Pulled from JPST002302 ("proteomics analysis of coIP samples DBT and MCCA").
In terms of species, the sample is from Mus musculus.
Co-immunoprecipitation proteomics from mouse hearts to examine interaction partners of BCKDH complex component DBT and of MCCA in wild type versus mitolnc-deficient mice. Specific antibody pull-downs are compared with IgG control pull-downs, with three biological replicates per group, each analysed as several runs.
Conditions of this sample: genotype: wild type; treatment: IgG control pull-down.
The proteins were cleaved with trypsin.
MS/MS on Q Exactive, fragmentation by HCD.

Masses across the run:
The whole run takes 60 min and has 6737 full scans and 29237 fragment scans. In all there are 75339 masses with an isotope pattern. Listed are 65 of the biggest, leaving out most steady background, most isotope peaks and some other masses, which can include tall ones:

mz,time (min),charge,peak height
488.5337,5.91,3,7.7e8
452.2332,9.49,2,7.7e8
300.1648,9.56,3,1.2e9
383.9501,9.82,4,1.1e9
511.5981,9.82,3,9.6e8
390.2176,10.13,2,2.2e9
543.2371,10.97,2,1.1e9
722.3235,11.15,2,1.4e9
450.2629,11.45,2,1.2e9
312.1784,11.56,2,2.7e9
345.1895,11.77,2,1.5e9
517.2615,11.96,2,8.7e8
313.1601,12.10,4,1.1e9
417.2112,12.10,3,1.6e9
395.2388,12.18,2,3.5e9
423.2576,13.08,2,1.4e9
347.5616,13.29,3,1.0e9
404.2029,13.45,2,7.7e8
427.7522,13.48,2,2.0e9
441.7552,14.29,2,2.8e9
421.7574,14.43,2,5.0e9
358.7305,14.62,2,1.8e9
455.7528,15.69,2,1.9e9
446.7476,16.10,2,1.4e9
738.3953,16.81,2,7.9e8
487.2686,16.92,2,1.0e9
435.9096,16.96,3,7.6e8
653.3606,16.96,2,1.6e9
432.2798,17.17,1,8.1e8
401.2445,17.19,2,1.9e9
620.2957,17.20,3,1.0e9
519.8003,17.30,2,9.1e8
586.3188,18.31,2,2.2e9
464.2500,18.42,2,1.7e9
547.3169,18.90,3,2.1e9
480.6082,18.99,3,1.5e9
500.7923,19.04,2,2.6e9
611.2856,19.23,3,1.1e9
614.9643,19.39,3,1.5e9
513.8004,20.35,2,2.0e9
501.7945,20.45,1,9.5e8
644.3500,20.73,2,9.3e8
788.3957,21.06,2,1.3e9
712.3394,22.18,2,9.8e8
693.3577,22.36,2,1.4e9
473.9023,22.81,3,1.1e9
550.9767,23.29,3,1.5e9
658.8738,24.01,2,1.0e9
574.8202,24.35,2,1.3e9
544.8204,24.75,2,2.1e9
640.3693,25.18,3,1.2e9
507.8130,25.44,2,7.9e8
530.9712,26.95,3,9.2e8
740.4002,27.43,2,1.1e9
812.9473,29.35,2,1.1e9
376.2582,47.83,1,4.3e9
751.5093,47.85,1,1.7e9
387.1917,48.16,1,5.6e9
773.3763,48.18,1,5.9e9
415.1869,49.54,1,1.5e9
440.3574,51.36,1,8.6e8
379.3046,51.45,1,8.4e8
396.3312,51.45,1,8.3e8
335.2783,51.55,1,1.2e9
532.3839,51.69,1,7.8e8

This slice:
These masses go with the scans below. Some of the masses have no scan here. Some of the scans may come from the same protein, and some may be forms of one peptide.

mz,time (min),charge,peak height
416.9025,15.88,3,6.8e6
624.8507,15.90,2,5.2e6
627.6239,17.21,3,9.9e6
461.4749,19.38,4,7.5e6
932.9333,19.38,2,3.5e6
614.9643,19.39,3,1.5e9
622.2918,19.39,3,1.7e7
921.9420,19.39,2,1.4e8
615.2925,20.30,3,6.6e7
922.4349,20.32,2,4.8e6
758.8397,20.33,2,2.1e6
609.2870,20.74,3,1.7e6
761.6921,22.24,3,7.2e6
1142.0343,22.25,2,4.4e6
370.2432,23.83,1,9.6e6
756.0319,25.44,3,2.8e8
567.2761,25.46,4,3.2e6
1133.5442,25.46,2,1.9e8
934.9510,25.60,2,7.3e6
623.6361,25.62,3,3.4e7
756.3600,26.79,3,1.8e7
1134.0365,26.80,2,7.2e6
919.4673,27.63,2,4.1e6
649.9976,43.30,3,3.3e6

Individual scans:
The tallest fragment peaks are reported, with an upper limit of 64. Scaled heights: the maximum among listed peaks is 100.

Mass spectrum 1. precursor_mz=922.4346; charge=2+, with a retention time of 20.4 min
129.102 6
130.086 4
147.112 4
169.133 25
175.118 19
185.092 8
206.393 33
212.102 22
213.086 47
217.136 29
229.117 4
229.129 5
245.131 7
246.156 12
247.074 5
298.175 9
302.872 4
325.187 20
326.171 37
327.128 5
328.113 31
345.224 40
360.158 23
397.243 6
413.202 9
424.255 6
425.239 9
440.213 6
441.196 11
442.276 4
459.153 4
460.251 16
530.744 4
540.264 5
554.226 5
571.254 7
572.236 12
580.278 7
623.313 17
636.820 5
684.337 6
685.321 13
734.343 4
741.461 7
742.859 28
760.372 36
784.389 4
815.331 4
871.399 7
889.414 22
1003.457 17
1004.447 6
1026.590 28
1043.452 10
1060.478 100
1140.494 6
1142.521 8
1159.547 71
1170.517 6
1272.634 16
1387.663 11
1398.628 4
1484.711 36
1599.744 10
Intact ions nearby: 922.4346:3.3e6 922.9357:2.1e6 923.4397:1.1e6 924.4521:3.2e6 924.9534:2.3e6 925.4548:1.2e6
Labelled peaks:
175.118,y(1)
246.156,y(2)
345.224,y(3)
460.251,y(4)
623.313,y(5)
760.372,y(6)
889.414,y(7)
1003.457,y(8)
1060.478,y(9)
530.744,y(9)++
1159.547,y(10)
580.278,y(10)++
1272.634,y(11)
636.820,y(11)++
1387.663,y(12)
1484.711,y(13)
742.859,y(13)++
1599.744,y(14)
245.131,b(2)
360.158,b(3)
572.236,b(5)
685.321,b(6)
784.389,b(7)
229.129,y(2)-NH3
871.399,y(7)-H2O
1043.452,y(9)-NH3
1142.521,y(10)-NH3
734.343,y(13)-NH3++
554.226,b(5)-H2O
217.136,a(2)
185.092,DP-CO internal
213.086,DP internal
229.117,N[Deamidated]I internal
247.074,MD internal
326.171,PN[Deamidated]I internal
328.113,DPN[Deamidated] internal
425.239,PN[Deamidated]IV internal
441.196,DPN[Deamidated]I internal
459.153,MDPN[Deamidated] internal
Top candidate: IMDPN[Deamidated]IVGNEHYDVAR [confident]
Protein: ATP synthase F(1) complex catalytic subunit beta, mitochondrial (Atp5f1b, P56480)

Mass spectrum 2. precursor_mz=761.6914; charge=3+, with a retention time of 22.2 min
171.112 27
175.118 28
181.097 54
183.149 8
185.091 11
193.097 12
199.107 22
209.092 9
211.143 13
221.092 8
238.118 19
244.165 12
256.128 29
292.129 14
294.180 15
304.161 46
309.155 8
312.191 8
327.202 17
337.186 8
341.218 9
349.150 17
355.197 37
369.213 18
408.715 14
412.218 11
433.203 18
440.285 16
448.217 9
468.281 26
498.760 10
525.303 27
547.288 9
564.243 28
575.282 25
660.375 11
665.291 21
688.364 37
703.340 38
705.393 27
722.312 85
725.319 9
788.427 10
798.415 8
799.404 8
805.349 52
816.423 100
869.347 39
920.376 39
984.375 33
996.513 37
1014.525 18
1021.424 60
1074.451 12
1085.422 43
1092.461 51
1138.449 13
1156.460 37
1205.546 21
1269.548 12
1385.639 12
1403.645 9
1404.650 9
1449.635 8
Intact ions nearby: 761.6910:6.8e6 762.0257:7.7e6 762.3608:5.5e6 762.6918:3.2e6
Labelled peaks:
175.118,y(1)
304.161,y(2)
433.203,y(3)
564.243,y(4)
665.291,y(5)
722.312,y(6)
869.347,y(7)
984.375,y(8)
1085.422,y(9)
1156.460,y(10)
1269.548,y(11)
211.143,b(2)
369.213,b(4)
468.281,b(5)
525.303,b(6)
688.364,b(7)
816.423,b(8)
1014.525,b(10)
805.349,y(7)-CH4SO
920.376,y(8)-CH4SO
1021.424,y(9)-CH4SO
1092.461,y(10)-CH4SO
1138.449,y(10)-H2O
1205.546,y(11)-CH4SO
1403.645,y(13)-CH4SO
1449.635,y(13)-H2O
725.319,y(13)-H2O++
798.415,b(8)-H2O
799.404,b(8)-NH3
996.513,b(10)-H2O
183.149,a(2)
341.218,a(4)
440.285,a(5)
788.427,a(8)
171.112,AV internal
181.097,PT-H2O internal
185.091,PS internal
193.097,GY-CO internal
199.107,PT internal
221.092,GY internal
238.118,PSA-H2O internal
256.128,PSA internal
292.129,YQ internal
294.180,PTL-H2O internal
312.191,PTL internal
349.150,GYQ internal
355.197,PSAV internal
412.218,PSAVG internal
448.217,VGYQ internal
575.282,PSAVGY internal
1404.650,y(13)-CH4SO isotope
Top candidate: IPSAVGYQPTLATDM[Oxidation]GTMQ[Deamidated]ER [confident]
Protein: ATP synthase F(1) complex catalytic subunit beta, mitochondrial (Atp5f1b, P56480)

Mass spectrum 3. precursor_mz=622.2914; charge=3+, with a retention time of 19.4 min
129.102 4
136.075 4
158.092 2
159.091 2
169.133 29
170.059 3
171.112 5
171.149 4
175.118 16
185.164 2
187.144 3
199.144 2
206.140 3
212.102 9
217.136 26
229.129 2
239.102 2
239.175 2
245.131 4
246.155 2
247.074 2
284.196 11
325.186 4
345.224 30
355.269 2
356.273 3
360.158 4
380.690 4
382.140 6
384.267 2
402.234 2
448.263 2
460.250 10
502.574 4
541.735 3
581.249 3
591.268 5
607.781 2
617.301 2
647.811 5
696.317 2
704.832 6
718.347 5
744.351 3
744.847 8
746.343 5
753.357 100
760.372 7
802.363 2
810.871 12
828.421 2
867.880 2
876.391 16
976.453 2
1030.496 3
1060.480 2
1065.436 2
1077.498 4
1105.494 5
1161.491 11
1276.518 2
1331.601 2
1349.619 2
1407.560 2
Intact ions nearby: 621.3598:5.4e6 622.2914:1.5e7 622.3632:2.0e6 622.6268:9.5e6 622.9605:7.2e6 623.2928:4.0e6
Compared with scan 1, the neutral mass is about 21.00 Da heavier. The peaks in common include that scan's b(2), b(3), y(1), y(2), y(3), y(4) and y(6). Moved by the same mass, divided by the ion's charge: scan 1's y(13)++ to 753.357.
Labelled peaks:
175.118,y(1)
246.155,y(2)
345.224,y(3)
460.250,y(4)
760.372,y(6)
380.690,y(6)++
541.735,y(9)++
591.268,y(10)++
647.811,y(11)++
704.832,y(12)++
753.357,y(13)++
502.574,y(13)+++
810.871,y(14)++
876.391,y(15)++
245.131,b(2)
360.158,b(3)
1105.494,b(10)
158.092,y(1)-NH3
229.129,y(2)-NH3
1065.436,y(9)-NH3
696.317,y(12)-NH3++
744.351,y(13)-H2O++
744.847,y(13)-NH3++
802.363,y(14)-NH3++
867.880,y(15)-NH3++
217.136,a(2)
1077.498,a(10)
171.112,VA internal
212.102,PN internal
247.074,MD internal
325.186,PNI internal
136.075,imm Y
Top candidate: IMDPNIVGNEHYDVAR, carrying a sodium ion in place of a proton (+21.982 Da) at an undetermined site [probable]
Protein: ATP synthase F(1) complex catalytic subunit beta, mitochondrial (Atp5f1b, P56480)

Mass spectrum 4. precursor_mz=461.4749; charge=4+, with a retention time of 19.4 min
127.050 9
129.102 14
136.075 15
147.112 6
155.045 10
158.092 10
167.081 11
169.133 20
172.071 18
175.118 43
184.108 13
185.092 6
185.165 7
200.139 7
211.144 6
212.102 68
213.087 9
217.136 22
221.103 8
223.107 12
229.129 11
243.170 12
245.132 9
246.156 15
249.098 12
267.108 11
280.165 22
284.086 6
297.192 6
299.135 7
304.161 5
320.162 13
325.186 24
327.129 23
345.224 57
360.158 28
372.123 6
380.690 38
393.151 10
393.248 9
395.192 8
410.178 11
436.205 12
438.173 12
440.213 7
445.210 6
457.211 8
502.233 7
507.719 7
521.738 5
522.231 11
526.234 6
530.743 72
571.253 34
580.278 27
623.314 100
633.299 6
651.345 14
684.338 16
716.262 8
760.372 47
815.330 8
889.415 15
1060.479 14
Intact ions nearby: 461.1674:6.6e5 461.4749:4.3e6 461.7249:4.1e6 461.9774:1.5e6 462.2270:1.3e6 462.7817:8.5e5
Against scan 1, this peptide measures about 0.98 Da lighter. Recurring here: scan 1's y(2), y(3), y(5), y(6), y(7), y(9), y(9)++ and y(10)++. Moved by the same mass: that scan's b(5) to 571.253, b(6) to 684.338.
Labelled peaks:
175.118,y(1)
246.156,y(2)
345.224,y(3)
623.314,y(5)
760.372,y(6)
380.690,y(6)++
889.415,y(7)
445.210,y(7)++
502.233,y(8)++
1060.479,y(9)
530.743,y(9)++
580.278,y(10)++
245.132,b(2)
360.158,b(3)
457.211,b(4)
571.253,b(5)
684.338,b(6)
158.092,y(1)-NH3
229.129,y(2)-NH3
436.205,y(7)-H2O++
521.738,y(9)-H2O++
522.231,y(9)-NH3++
217.136,a(2)
172.071,GN internal
184.108,PN-CO internal
185.092,DP-CO internal
212.102,PN internal
213.087,DP internal
249.098,EH-H2O internal
267.108,EH internal
325.186,PNI internal
327.129,DPN internal
438.173,GNEH internal
440.213,DPNI internal
136.075,imm Y
Top candidate: IMDPNIVGNEHYDVAR [confident]
Protein: ATP synthase F(1) complex catalytic subunit beta, mitochondrial (Atp5f1b, P56480)

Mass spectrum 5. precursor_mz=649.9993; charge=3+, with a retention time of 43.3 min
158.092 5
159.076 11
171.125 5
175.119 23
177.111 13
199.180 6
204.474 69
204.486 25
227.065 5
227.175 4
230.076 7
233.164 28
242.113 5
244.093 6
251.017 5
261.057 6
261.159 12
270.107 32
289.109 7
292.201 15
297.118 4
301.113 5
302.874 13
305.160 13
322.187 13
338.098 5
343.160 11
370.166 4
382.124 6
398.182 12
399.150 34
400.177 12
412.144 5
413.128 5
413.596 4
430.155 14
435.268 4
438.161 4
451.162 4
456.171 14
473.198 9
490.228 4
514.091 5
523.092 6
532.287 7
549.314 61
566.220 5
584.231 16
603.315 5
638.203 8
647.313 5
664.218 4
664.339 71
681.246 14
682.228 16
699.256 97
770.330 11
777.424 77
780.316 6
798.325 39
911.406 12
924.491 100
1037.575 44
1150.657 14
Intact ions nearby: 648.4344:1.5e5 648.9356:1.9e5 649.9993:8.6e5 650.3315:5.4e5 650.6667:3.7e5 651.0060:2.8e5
Labelled peaks:
175.119,y(1)
322.187,y(2)
435.268,y(3)
549.314,y(4)
664.339,y(5)
777.424,y(6)
924.491,y(7)
1037.575,y(8)
1150.657,y(9)
270.107,b(2)
399.150,b(3)
456.171,b(4)
584.231,b(5)
699.256,b(6)
798.325,b(7)
911.406,b(8)
158.092,y(1)-NH3
305.160,y(2)-NH3
532.287,y(4)-NH3
647.313,y(5)-NH3
382.124,b(3)-NH3
438.161,b(4)-H2O
566.220,b(5)-H2O
681.246,b(6)-H2O
682.228,b(6)-NH3
780.316,b(7)-H2O
242.113,a(2)
770.330,a(7)
199.180,LL-CO internal
227.175,LL internal
230.076,DN internal
233.164,LF-CO internal
244.093,QD internal
261.159,LF internal
301.113,GQD internal
343.160,QDV internal
430.155,EGQD internal
490.228,FIDN internal
Top candidate: [Delta:H(2)C(2)]-DQEGQDVLLFIDNIFR [likely]
Protein: ATP synthase F(1) complex catalytic subunit beta, mitochondrial (Atp5f1b, P56480), if the peptide is right

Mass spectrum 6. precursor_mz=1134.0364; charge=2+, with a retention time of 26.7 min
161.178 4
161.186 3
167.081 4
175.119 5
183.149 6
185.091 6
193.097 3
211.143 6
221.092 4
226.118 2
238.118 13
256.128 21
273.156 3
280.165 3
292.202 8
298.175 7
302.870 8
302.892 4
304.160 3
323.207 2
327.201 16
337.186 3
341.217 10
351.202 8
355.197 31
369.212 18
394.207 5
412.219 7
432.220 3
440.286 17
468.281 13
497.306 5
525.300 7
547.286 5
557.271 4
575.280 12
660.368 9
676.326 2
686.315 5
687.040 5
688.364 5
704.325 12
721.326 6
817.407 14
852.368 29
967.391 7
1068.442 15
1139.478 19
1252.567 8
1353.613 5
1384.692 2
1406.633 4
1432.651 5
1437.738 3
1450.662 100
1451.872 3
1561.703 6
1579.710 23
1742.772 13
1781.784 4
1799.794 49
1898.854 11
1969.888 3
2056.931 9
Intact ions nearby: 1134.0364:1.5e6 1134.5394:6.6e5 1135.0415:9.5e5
Compared with scan 2, the neutral mass is about 15.99 Da lighter. Recurring here: scan 2's b(2), b(4), b(5), b(6), b(7), y(1) and y(2).
Labelled peaks:
175.119,y(1)
304.160,y(2)
432.220,y(3)
721.326,y(6)
852.368,y(7)
967.391,y(8)
1068.442,y(9)
1139.478,y(10)
1252.567,y(11)
1353.613,y(12)
1450.662,y(13)
1579.710,y(14)
1742.772,y(15)
1799.794,y(16)
1898.854,y(17)
1969.888,y(18)
2056.931,y(19)
211.143,b(2)
298.175,b(3)
369.212,b(4)
468.281,b(5)
525.300,b(6)
688.364,b(7)
817.407,b(8)
1432.651,y(13)-H2O
1561.703,y(14)-H2O
1781.784,y(16)-H2O
280.165,b(3)-H2O
351.202,b(4)-H2O
183.149,a(2)
341.217,a(4)
440.286,a(5)
497.306,a(6)
660.368,a(7)
167.081,PS-H2O internal
185.091,PS internal
193.097,GY-CO internal
221.092,GY internal
238.118,PSA-H2O internal
256.128,PSA internal
355.197,PSAV internal
412.219,PSAVG internal
575.280,PSAVGY internal
Top candidate: IPSAVGYQ[Deamidated]PTLATDMGTMQER [confident]
Protein: ATP synthase F(1) complex catalytic subunit beta, mitochondrial (Atp5f1b, P56480)

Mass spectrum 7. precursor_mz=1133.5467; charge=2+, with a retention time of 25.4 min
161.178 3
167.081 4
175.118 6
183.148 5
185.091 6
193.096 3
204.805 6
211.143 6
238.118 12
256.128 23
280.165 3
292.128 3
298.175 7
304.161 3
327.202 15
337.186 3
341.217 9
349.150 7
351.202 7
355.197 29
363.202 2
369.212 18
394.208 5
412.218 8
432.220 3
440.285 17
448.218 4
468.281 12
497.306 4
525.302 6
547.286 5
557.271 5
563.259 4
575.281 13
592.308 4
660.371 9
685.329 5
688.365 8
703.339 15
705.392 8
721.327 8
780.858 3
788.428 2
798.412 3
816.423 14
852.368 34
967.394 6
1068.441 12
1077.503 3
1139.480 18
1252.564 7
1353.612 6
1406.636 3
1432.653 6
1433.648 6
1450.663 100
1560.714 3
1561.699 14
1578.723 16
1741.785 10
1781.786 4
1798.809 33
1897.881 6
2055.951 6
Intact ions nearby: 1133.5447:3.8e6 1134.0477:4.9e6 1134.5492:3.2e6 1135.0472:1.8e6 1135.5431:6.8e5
Compared with scan 6, this peptide measures about 0.98 Da lighter. Recurring here: scan 6's y(6), y(7), y(8), y(9), y(10), y(11), y(12) and y(13). Shifted by that mass: that scan's b(8) to 816.423, y(14) to 1578.723, y(15) to 1741.785, y(16) to 1798.809, y(17) to 1897.881.
Labelled peaks:
175.118,y(1)
304.161,y(2)
432.220,y(3)
563.259,y(4)
721.327,y(6)
852.368,y(7)
967.394,y(8)
1068.441,y(9)
1139.480,y(10)
1252.564,y(11)
1353.612,y(12)
1450.663,y(13)
1578.723,y(14)
1741.785,y(15)
1798.809,y(16)
1897.881,y(17)
2055.951,y(19)
211.143,b(2)
298.175,b(3)
369.212,b(4)
468.281,b(5)
525.302,b(6)
688.365,b(7)
816.423,b(8)
1432.653,y(13)-H2O
1433.648,y(13)-NH3
1560.714,y(14)-H2O
1561.699,y(14)-NH3
780.858,y(14)-H2O++
1781.786,y(16)-NH3
280.165,b(3)-H2O
351.202,b(4)-H2O
798.412,b(8)-H2O
183.148,a(2)
341.217,a(4)
440.285,a(5)
497.306,a(6)
660.371,a(7)
788.428,a(8)
167.081,PS-H2O internal
185.091,PS internal
238.118,PSA-H2O internal
256.128,PSA internal
292.128,YQ internal
349.150,GYQ internal
355.197,PSAV internal
412.218,PSAVG internal
448.218,VGYQ internal
575.281,PSAVGY internal
Top candidate: IPSAVGYQPTLATDMGTMQER [confident]
Protein: ATP synthase F(1) complex catalytic subunit beta, mitochondrial (Atp5f1b, P56480)

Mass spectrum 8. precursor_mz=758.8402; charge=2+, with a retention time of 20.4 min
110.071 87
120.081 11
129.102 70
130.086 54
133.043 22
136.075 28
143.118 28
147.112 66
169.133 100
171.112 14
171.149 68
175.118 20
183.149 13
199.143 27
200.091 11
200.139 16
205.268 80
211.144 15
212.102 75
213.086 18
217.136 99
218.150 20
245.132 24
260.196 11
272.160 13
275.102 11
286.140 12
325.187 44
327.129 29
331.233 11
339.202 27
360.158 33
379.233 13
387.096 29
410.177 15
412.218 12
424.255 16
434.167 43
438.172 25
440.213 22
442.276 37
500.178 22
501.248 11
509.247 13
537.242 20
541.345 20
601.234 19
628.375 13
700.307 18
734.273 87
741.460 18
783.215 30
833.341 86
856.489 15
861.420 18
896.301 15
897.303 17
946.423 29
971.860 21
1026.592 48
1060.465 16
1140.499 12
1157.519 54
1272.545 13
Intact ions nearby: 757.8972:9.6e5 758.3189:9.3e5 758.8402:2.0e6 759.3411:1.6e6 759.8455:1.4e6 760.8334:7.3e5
Relative to scan 4, the neutral mass is about 326.20 Da lighter. Shared peaks include scan 4's b(2) and b(3). Shifted by that mass: that scan's y(6) to 434.167 (y(3) here), y(9) to 734.273 (y(6) here).
Labelled peaks:
434.167,y(3)
734.273,y(6)
833.341,y(7)
946.423,y(8)
1060.465,y(9)
1157.519,y(10)
1272.545,y(11)
245.132,b(2)
360.158,b(3)
1140.499,y(10)-NH3
217.136,a(2)
325.187,PNI internal
327.129,DPN internal
424.255,PNIV internal
438.172,GNEH internal
440.213,DPNI internal
110.071,imm H
136.075,imm Y
Top candidate: IMDPNIVGNEHYD [confident]
Protein: ATP synthase F(1) complex catalytic subunit beta, mitochondrial (Atp5f1b, P56480)

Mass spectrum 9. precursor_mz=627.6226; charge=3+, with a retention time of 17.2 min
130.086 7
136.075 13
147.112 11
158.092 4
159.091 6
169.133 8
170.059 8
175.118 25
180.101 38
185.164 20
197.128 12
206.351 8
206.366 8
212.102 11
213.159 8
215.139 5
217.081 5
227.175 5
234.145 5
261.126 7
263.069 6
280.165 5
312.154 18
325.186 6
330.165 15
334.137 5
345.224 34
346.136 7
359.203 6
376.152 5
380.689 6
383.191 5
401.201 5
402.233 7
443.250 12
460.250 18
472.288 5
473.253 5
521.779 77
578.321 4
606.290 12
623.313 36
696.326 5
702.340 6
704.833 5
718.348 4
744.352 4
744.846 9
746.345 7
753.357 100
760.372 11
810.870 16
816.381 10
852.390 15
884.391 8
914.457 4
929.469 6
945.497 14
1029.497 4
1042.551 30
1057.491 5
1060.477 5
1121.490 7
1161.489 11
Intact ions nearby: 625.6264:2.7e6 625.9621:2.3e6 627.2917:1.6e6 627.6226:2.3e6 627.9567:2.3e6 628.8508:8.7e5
Against scan 3, the neutral mass is about 15.99 Da heavier. The peaks in common include that scan's y(1), y(3), y(4), y(6), y(6)++, y(12)++, y(13)++ and y(14)++. Shifted by that mass, divided by the ion's charge: that scan's b(2) to 261.126, b(3) to 376.152, b(10) to 1121.490, y(15)++ to 884.391.
Labelled peaks:
175.118,y(1)
345.224,y(3)
460.250,y(4)
623.313,y(5)
760.372,y(6)
380.689,y(6)++
704.833,y(12)++
753.357,y(13)++
810.870,y(14)++
884.391,y(15)++
261.126,b(2)
376.152,b(3)
1121.490,b(10)
158.092,y(1)-NH3
606.290,y(5)-NH3
744.352,y(13)-H2O++
744.846,y(13)-NH3++
852.390,y(15)-CH4SO++
197.128,b(2)-CH4SO
312.154,b(3)-CH4SO
1057.491,b(10)-CH4SO
185.164,IV-CO internal
212.102,PN internal
213.159,IV internal
263.069,M[Oxidation]D internal
325.186,PNI internal
136.075,imm Y
Top candidate: IM[Oxidation]DPNIVGNEHYDVAR with a sodium ion in place of a proton (+21.982 Da); the site is not settled [probable]
Protein: ATP synthase F(1) complex catalytic subunit beta, mitochondrial (Atp5f1b, P56480)

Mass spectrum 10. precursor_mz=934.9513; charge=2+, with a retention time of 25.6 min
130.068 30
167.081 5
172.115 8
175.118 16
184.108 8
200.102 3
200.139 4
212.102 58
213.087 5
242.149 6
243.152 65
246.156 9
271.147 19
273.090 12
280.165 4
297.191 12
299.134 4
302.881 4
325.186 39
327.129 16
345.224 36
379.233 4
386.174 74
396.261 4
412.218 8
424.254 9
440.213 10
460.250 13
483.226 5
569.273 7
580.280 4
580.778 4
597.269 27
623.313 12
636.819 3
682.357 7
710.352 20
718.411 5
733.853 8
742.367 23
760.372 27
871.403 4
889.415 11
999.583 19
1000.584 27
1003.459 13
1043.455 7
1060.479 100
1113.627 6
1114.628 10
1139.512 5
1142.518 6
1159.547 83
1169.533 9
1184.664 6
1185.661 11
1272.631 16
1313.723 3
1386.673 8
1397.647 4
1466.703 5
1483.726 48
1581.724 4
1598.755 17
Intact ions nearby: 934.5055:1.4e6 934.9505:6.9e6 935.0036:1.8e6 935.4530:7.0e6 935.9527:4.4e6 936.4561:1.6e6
Compared with scan 4, the neutral mass is about 26.02 Da heavier. Recurring here: that scan's y(1), y(2), y(3), y(5), y(6), y(7), y(9) and y(10)++. Moved by the same mass: that scan's b(2) to 271.147, b(3) to 386.174, b(4) to 483.226, b(5) to 597.269, b(6) to 710.352.
Labelled peaks:
175.118,y(1)
246.156,y(2)
345.224,y(3)
460.250,y(4)
623.313,y(5)
760.372,y(6)
889.415,y(7)
1003.459,y(8)
1060.479,y(9)
1159.547,y(10)
580.280,y(10)++
1272.631,y(11)
636.819,y(11)++
1386.673,y(12)
1483.726,y(13)
742.367,y(13)++
1598.755,y(14)
271.147,b(2)
386.174,b(3)
483.226,b(4)
597.269,b(5)
710.352,b(6)
871.403,y(7)-H2O
1043.455,y(9)-NH3
1142.518,y(10)-NH3
1466.703,y(13)-NH3
733.853,y(13)-NH3++
1581.724,y(14)-NH3
243.152,a(2)
569.273,a(5)
682.357,a(6)
184.108,PN-CO internal
212.102,PN internal
213.087,DP internal
325.186,PNI internal
327.129,DPN internal
424.254,PNIV internal
440.213,DPNI internal
580.778,y(10)++ isotope
Top candidate: [Delta:H(2)C(2)]-IMDPNIVGNEHYDVAR [probable]
Protein: ATP synthase F(1) complex catalytic subunit beta, mitochondrial (Atp5f1b, P56480)

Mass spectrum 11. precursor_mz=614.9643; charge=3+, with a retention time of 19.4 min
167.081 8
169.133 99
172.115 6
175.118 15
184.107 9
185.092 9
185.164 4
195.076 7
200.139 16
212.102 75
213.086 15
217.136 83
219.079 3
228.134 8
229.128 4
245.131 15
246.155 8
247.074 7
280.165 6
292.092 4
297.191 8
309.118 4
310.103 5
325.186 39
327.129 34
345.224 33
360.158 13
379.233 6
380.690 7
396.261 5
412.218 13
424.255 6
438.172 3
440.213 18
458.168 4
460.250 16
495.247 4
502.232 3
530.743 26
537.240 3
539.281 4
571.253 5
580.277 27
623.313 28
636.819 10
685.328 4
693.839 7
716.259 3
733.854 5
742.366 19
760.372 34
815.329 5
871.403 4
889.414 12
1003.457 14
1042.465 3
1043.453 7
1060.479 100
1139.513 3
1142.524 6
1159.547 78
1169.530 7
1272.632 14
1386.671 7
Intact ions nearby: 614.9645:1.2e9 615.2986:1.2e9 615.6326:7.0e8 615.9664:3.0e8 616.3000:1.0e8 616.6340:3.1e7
The same neutral mass as scan 4, in a different charge state and at about the same time. Recurring here: that scan's y(5), y(6), y(6)++, y(7), y(8)++, y(9), y(9)++ and y(10)++.
Labelled peaks:
175.118,y(1)
246.155,y(2)
345.224,y(3)
460.250,y(4)
623.313,y(5)
760.372,y(6)
380.690,y(6)++
889.414,y(7)
1003.457,y(8)
502.232,y(8)++
1060.479,y(9)
530.743,y(9)++
1159.547,y(10)
580.277,y(10)++
1272.632,y(11)
636.819,y(11)++
1386.671,y(12)
693.839,y(12)++
742.366,y(13)++
495.247,y(13)+++
245.131,b(2)
360.158,b(3)
571.253,b(5)
229.128,y(2)-NH3
871.403,y(7)-H2O
1042.465,y(9)-H2O
1043.453,y(9)-NH3
1142.524,y(10)-NH3
685.328,y(12)-NH3++
733.854,y(13)-NH3++
217.136,a(2)
184.107,PN-CO internal
185.092,DP-CO internal
200.139,NI-CO internal
212.102,PN internal
213.086,DP internal
219.079,MD-CO internal
228.134,NI internal
247.074,MD internal
325.186,PNI internal
327.129,DPN internal
424.255,PNIV internal
438.172,GNEH internal
440.213,DPNI internal
458.168,MDPN internal
Top candidate: IMDPNIVGNEHYDVAR [confident]
Protein: ATP synthase F(1) complex catalytic subunit beta, mitochondrial (Atp5f1b, P56480)

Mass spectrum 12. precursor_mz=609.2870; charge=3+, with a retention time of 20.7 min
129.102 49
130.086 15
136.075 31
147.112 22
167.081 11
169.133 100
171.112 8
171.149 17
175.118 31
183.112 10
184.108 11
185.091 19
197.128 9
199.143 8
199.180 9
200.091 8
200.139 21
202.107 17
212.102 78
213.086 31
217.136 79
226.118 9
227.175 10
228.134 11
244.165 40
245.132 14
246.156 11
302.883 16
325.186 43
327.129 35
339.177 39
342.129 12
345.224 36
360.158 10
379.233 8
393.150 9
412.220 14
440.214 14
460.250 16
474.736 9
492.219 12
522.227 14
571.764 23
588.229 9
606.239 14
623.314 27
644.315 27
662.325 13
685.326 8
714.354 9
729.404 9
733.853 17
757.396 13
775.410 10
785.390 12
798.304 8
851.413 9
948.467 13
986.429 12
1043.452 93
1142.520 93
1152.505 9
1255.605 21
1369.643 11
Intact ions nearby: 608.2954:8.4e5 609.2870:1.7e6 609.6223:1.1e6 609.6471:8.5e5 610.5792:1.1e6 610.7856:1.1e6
Compared with scan 4, this peptide measures about 17.03 Da lighter. The peaks in common include that scan's b(2), b(3), y(1), y(2), y(3) and y(5). Moved by the same mass, divided by the ion's charge: that scan's y(9) to 1043.452, y(9)++ to 522.227, y(10)++ to 571.764.
Labelled peaks:
175.118,y(1)
246.156,y(2)
345.224,y(3)
460.250,y(4)
623.314,y(5)
986.429,y(8)
1043.452,y(9)
522.227,y(9)++
1142.520,y(10)
571.764,y(10)++
1255.605,y(11)
1369.643,y(12)
685.326,y(12)++
733.853,y(13)++
245.132,b(2)
360.158,b(3)
217.136,a(2)
325.186,PNI internal
327.129,DPN internal
440.214,DPNI internal
136.075,imm Y
Top candidate: IMDPNIVGN[Ammonia-loss]EHYDVAR [likely]
Protein: ATP synthase F(1) complex catalytic subunit beta, mitochondrial (Atp5f1b, P56480), if the peptide is right

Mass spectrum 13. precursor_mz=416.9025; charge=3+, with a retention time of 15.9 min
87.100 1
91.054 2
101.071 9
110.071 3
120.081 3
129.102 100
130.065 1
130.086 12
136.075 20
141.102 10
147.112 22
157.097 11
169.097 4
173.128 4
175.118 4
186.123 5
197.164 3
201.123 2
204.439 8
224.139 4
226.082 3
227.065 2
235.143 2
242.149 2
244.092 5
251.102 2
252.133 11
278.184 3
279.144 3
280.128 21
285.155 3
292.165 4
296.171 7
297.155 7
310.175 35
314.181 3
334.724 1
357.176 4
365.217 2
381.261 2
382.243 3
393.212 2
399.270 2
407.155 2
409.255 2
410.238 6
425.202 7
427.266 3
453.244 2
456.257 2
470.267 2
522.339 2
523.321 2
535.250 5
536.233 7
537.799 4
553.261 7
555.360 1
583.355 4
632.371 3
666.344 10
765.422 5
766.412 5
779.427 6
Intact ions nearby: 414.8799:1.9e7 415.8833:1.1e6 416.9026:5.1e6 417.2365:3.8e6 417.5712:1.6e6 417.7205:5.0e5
Labelled peaks:
147.112,y(1)
310.175,y(2)
425.202,y(3)
553.261,y(4)
666.344,y(5)
779.427,y(6)
157.097,b(2)
285.155,b(3)
470.267,b(4)
583.355,b(5)
130.086,y(1)-NH3
292.165,y(2)-H2O
535.250,y(4)-H2O
536.233,y(4)-NH3
537.799,y(8)-H2O++
453.244,b(4)-NH3
129.102,a(2)
555.360,a(5)
242.149,LQ internal
244.092,QD internal
314.181,QK[Carbamidomethyl] internal
357.176,LQD internal
407.155,QDY internal
427.266,QK[Carbamidomethyl]I internal
101.071,imm Q
136.075,imm Y
Top candidate: GVQK[Carbamidomethyl]ILQDYK [probable]
Protein: ATP synthase F(1) complex catalytic subunit beta, mitochondrial (Atp5f1b, P56480)

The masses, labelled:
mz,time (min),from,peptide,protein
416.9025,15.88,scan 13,GVQK[Carbamidomethyl]ILQDYK,Atp5f1b
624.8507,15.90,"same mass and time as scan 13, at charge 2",GVQK[Carbamidomethyl]ILQDYK,Atp5f1b
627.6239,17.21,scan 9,"IM[Oxidation]DPNIVGNEHYDVAR plus a sodium ion in place of a proton (+21.982 Da), site not determined",Atp5f1b
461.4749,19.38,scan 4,IMDPNIVGNEHYDVAR,Atp5f1b
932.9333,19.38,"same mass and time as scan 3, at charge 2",IMDPNIVGNEHYDVAR with a sodium ion in place of a proton (+21.982 Da) (unlocalised),Atp5f1b
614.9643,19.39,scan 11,IMDPNIVGNEHYDVAR,Atp5f1b
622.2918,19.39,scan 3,"IMDPNIVGNEHYDVAR and a sodium ion in place of a proton (+21.982 Da), position not fixed by the fragments",Atp5f1b
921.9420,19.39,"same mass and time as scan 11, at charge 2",IMDPNIVGNEHYDVAR,Atp5f1b
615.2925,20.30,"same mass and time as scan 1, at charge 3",IMDPN[Deamidated]IVGNEHYDVAR,Atp5f1b
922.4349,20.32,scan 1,IMDPN[Deamidated]IVGNEHYDVAR,Atp5f1b
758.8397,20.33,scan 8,IMDPNIVGNEHYD,Atp5f1b
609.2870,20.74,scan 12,IMDPNIVGN[Ammonia-loss]EHYDVAR (uncertain),"Atp5f1b, if the peptide is right"
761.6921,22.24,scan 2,IPSAVGYQPTLATDM[Oxidation]GTMQ[Deamidated]ER,Atp5f1b
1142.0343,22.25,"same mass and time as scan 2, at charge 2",IPSAVGYQPTLATDM[Oxidation]GTMQ[Deamidated]ER,Atp5f1b
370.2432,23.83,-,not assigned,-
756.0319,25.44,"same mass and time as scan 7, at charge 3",IPSAVGYQPTLATDMGTMQER,Atp5f1b
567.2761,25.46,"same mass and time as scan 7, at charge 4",IPSAVGYQPTLATDMGTMQER,Atp5f1b
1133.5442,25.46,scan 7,IPSAVGYQPTLATDMGTMQER,Atp5f1b
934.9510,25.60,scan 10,[Delta:H(2)C(2)]-IMDPNIVGNEHYDVAR,Atp5f1b
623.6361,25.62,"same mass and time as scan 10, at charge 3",[Delta:H(2)C(2)]-IMDPNIVGNEHYDVAR,Atp5f1b
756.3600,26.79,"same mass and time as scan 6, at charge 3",IPSAVGYQ[Deamidated]PTLATDMGTMQER,Atp5f1b
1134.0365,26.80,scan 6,IPSAVGYQ[Deamidated]PTLATDMGTMQER,Atp5f1b
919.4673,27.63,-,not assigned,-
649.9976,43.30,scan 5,[Delta:H(2)C(2)]-DQEGQDVLLFIDNIFR (uncertain),"Atp5f1b, if the peptide is right"

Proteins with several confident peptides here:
- Scans 1, 2, 3, 4, 6, 7, 8, 9, 10, 11 and 13: 4 peptides of ATP synthase F(1) complex catalytic subunit beta, mitochondrial (Atp5f1b, P56480). These scans cover residues 325-345 and 407-432 of its 529 residues. Scans 5 and 12 may belong here too.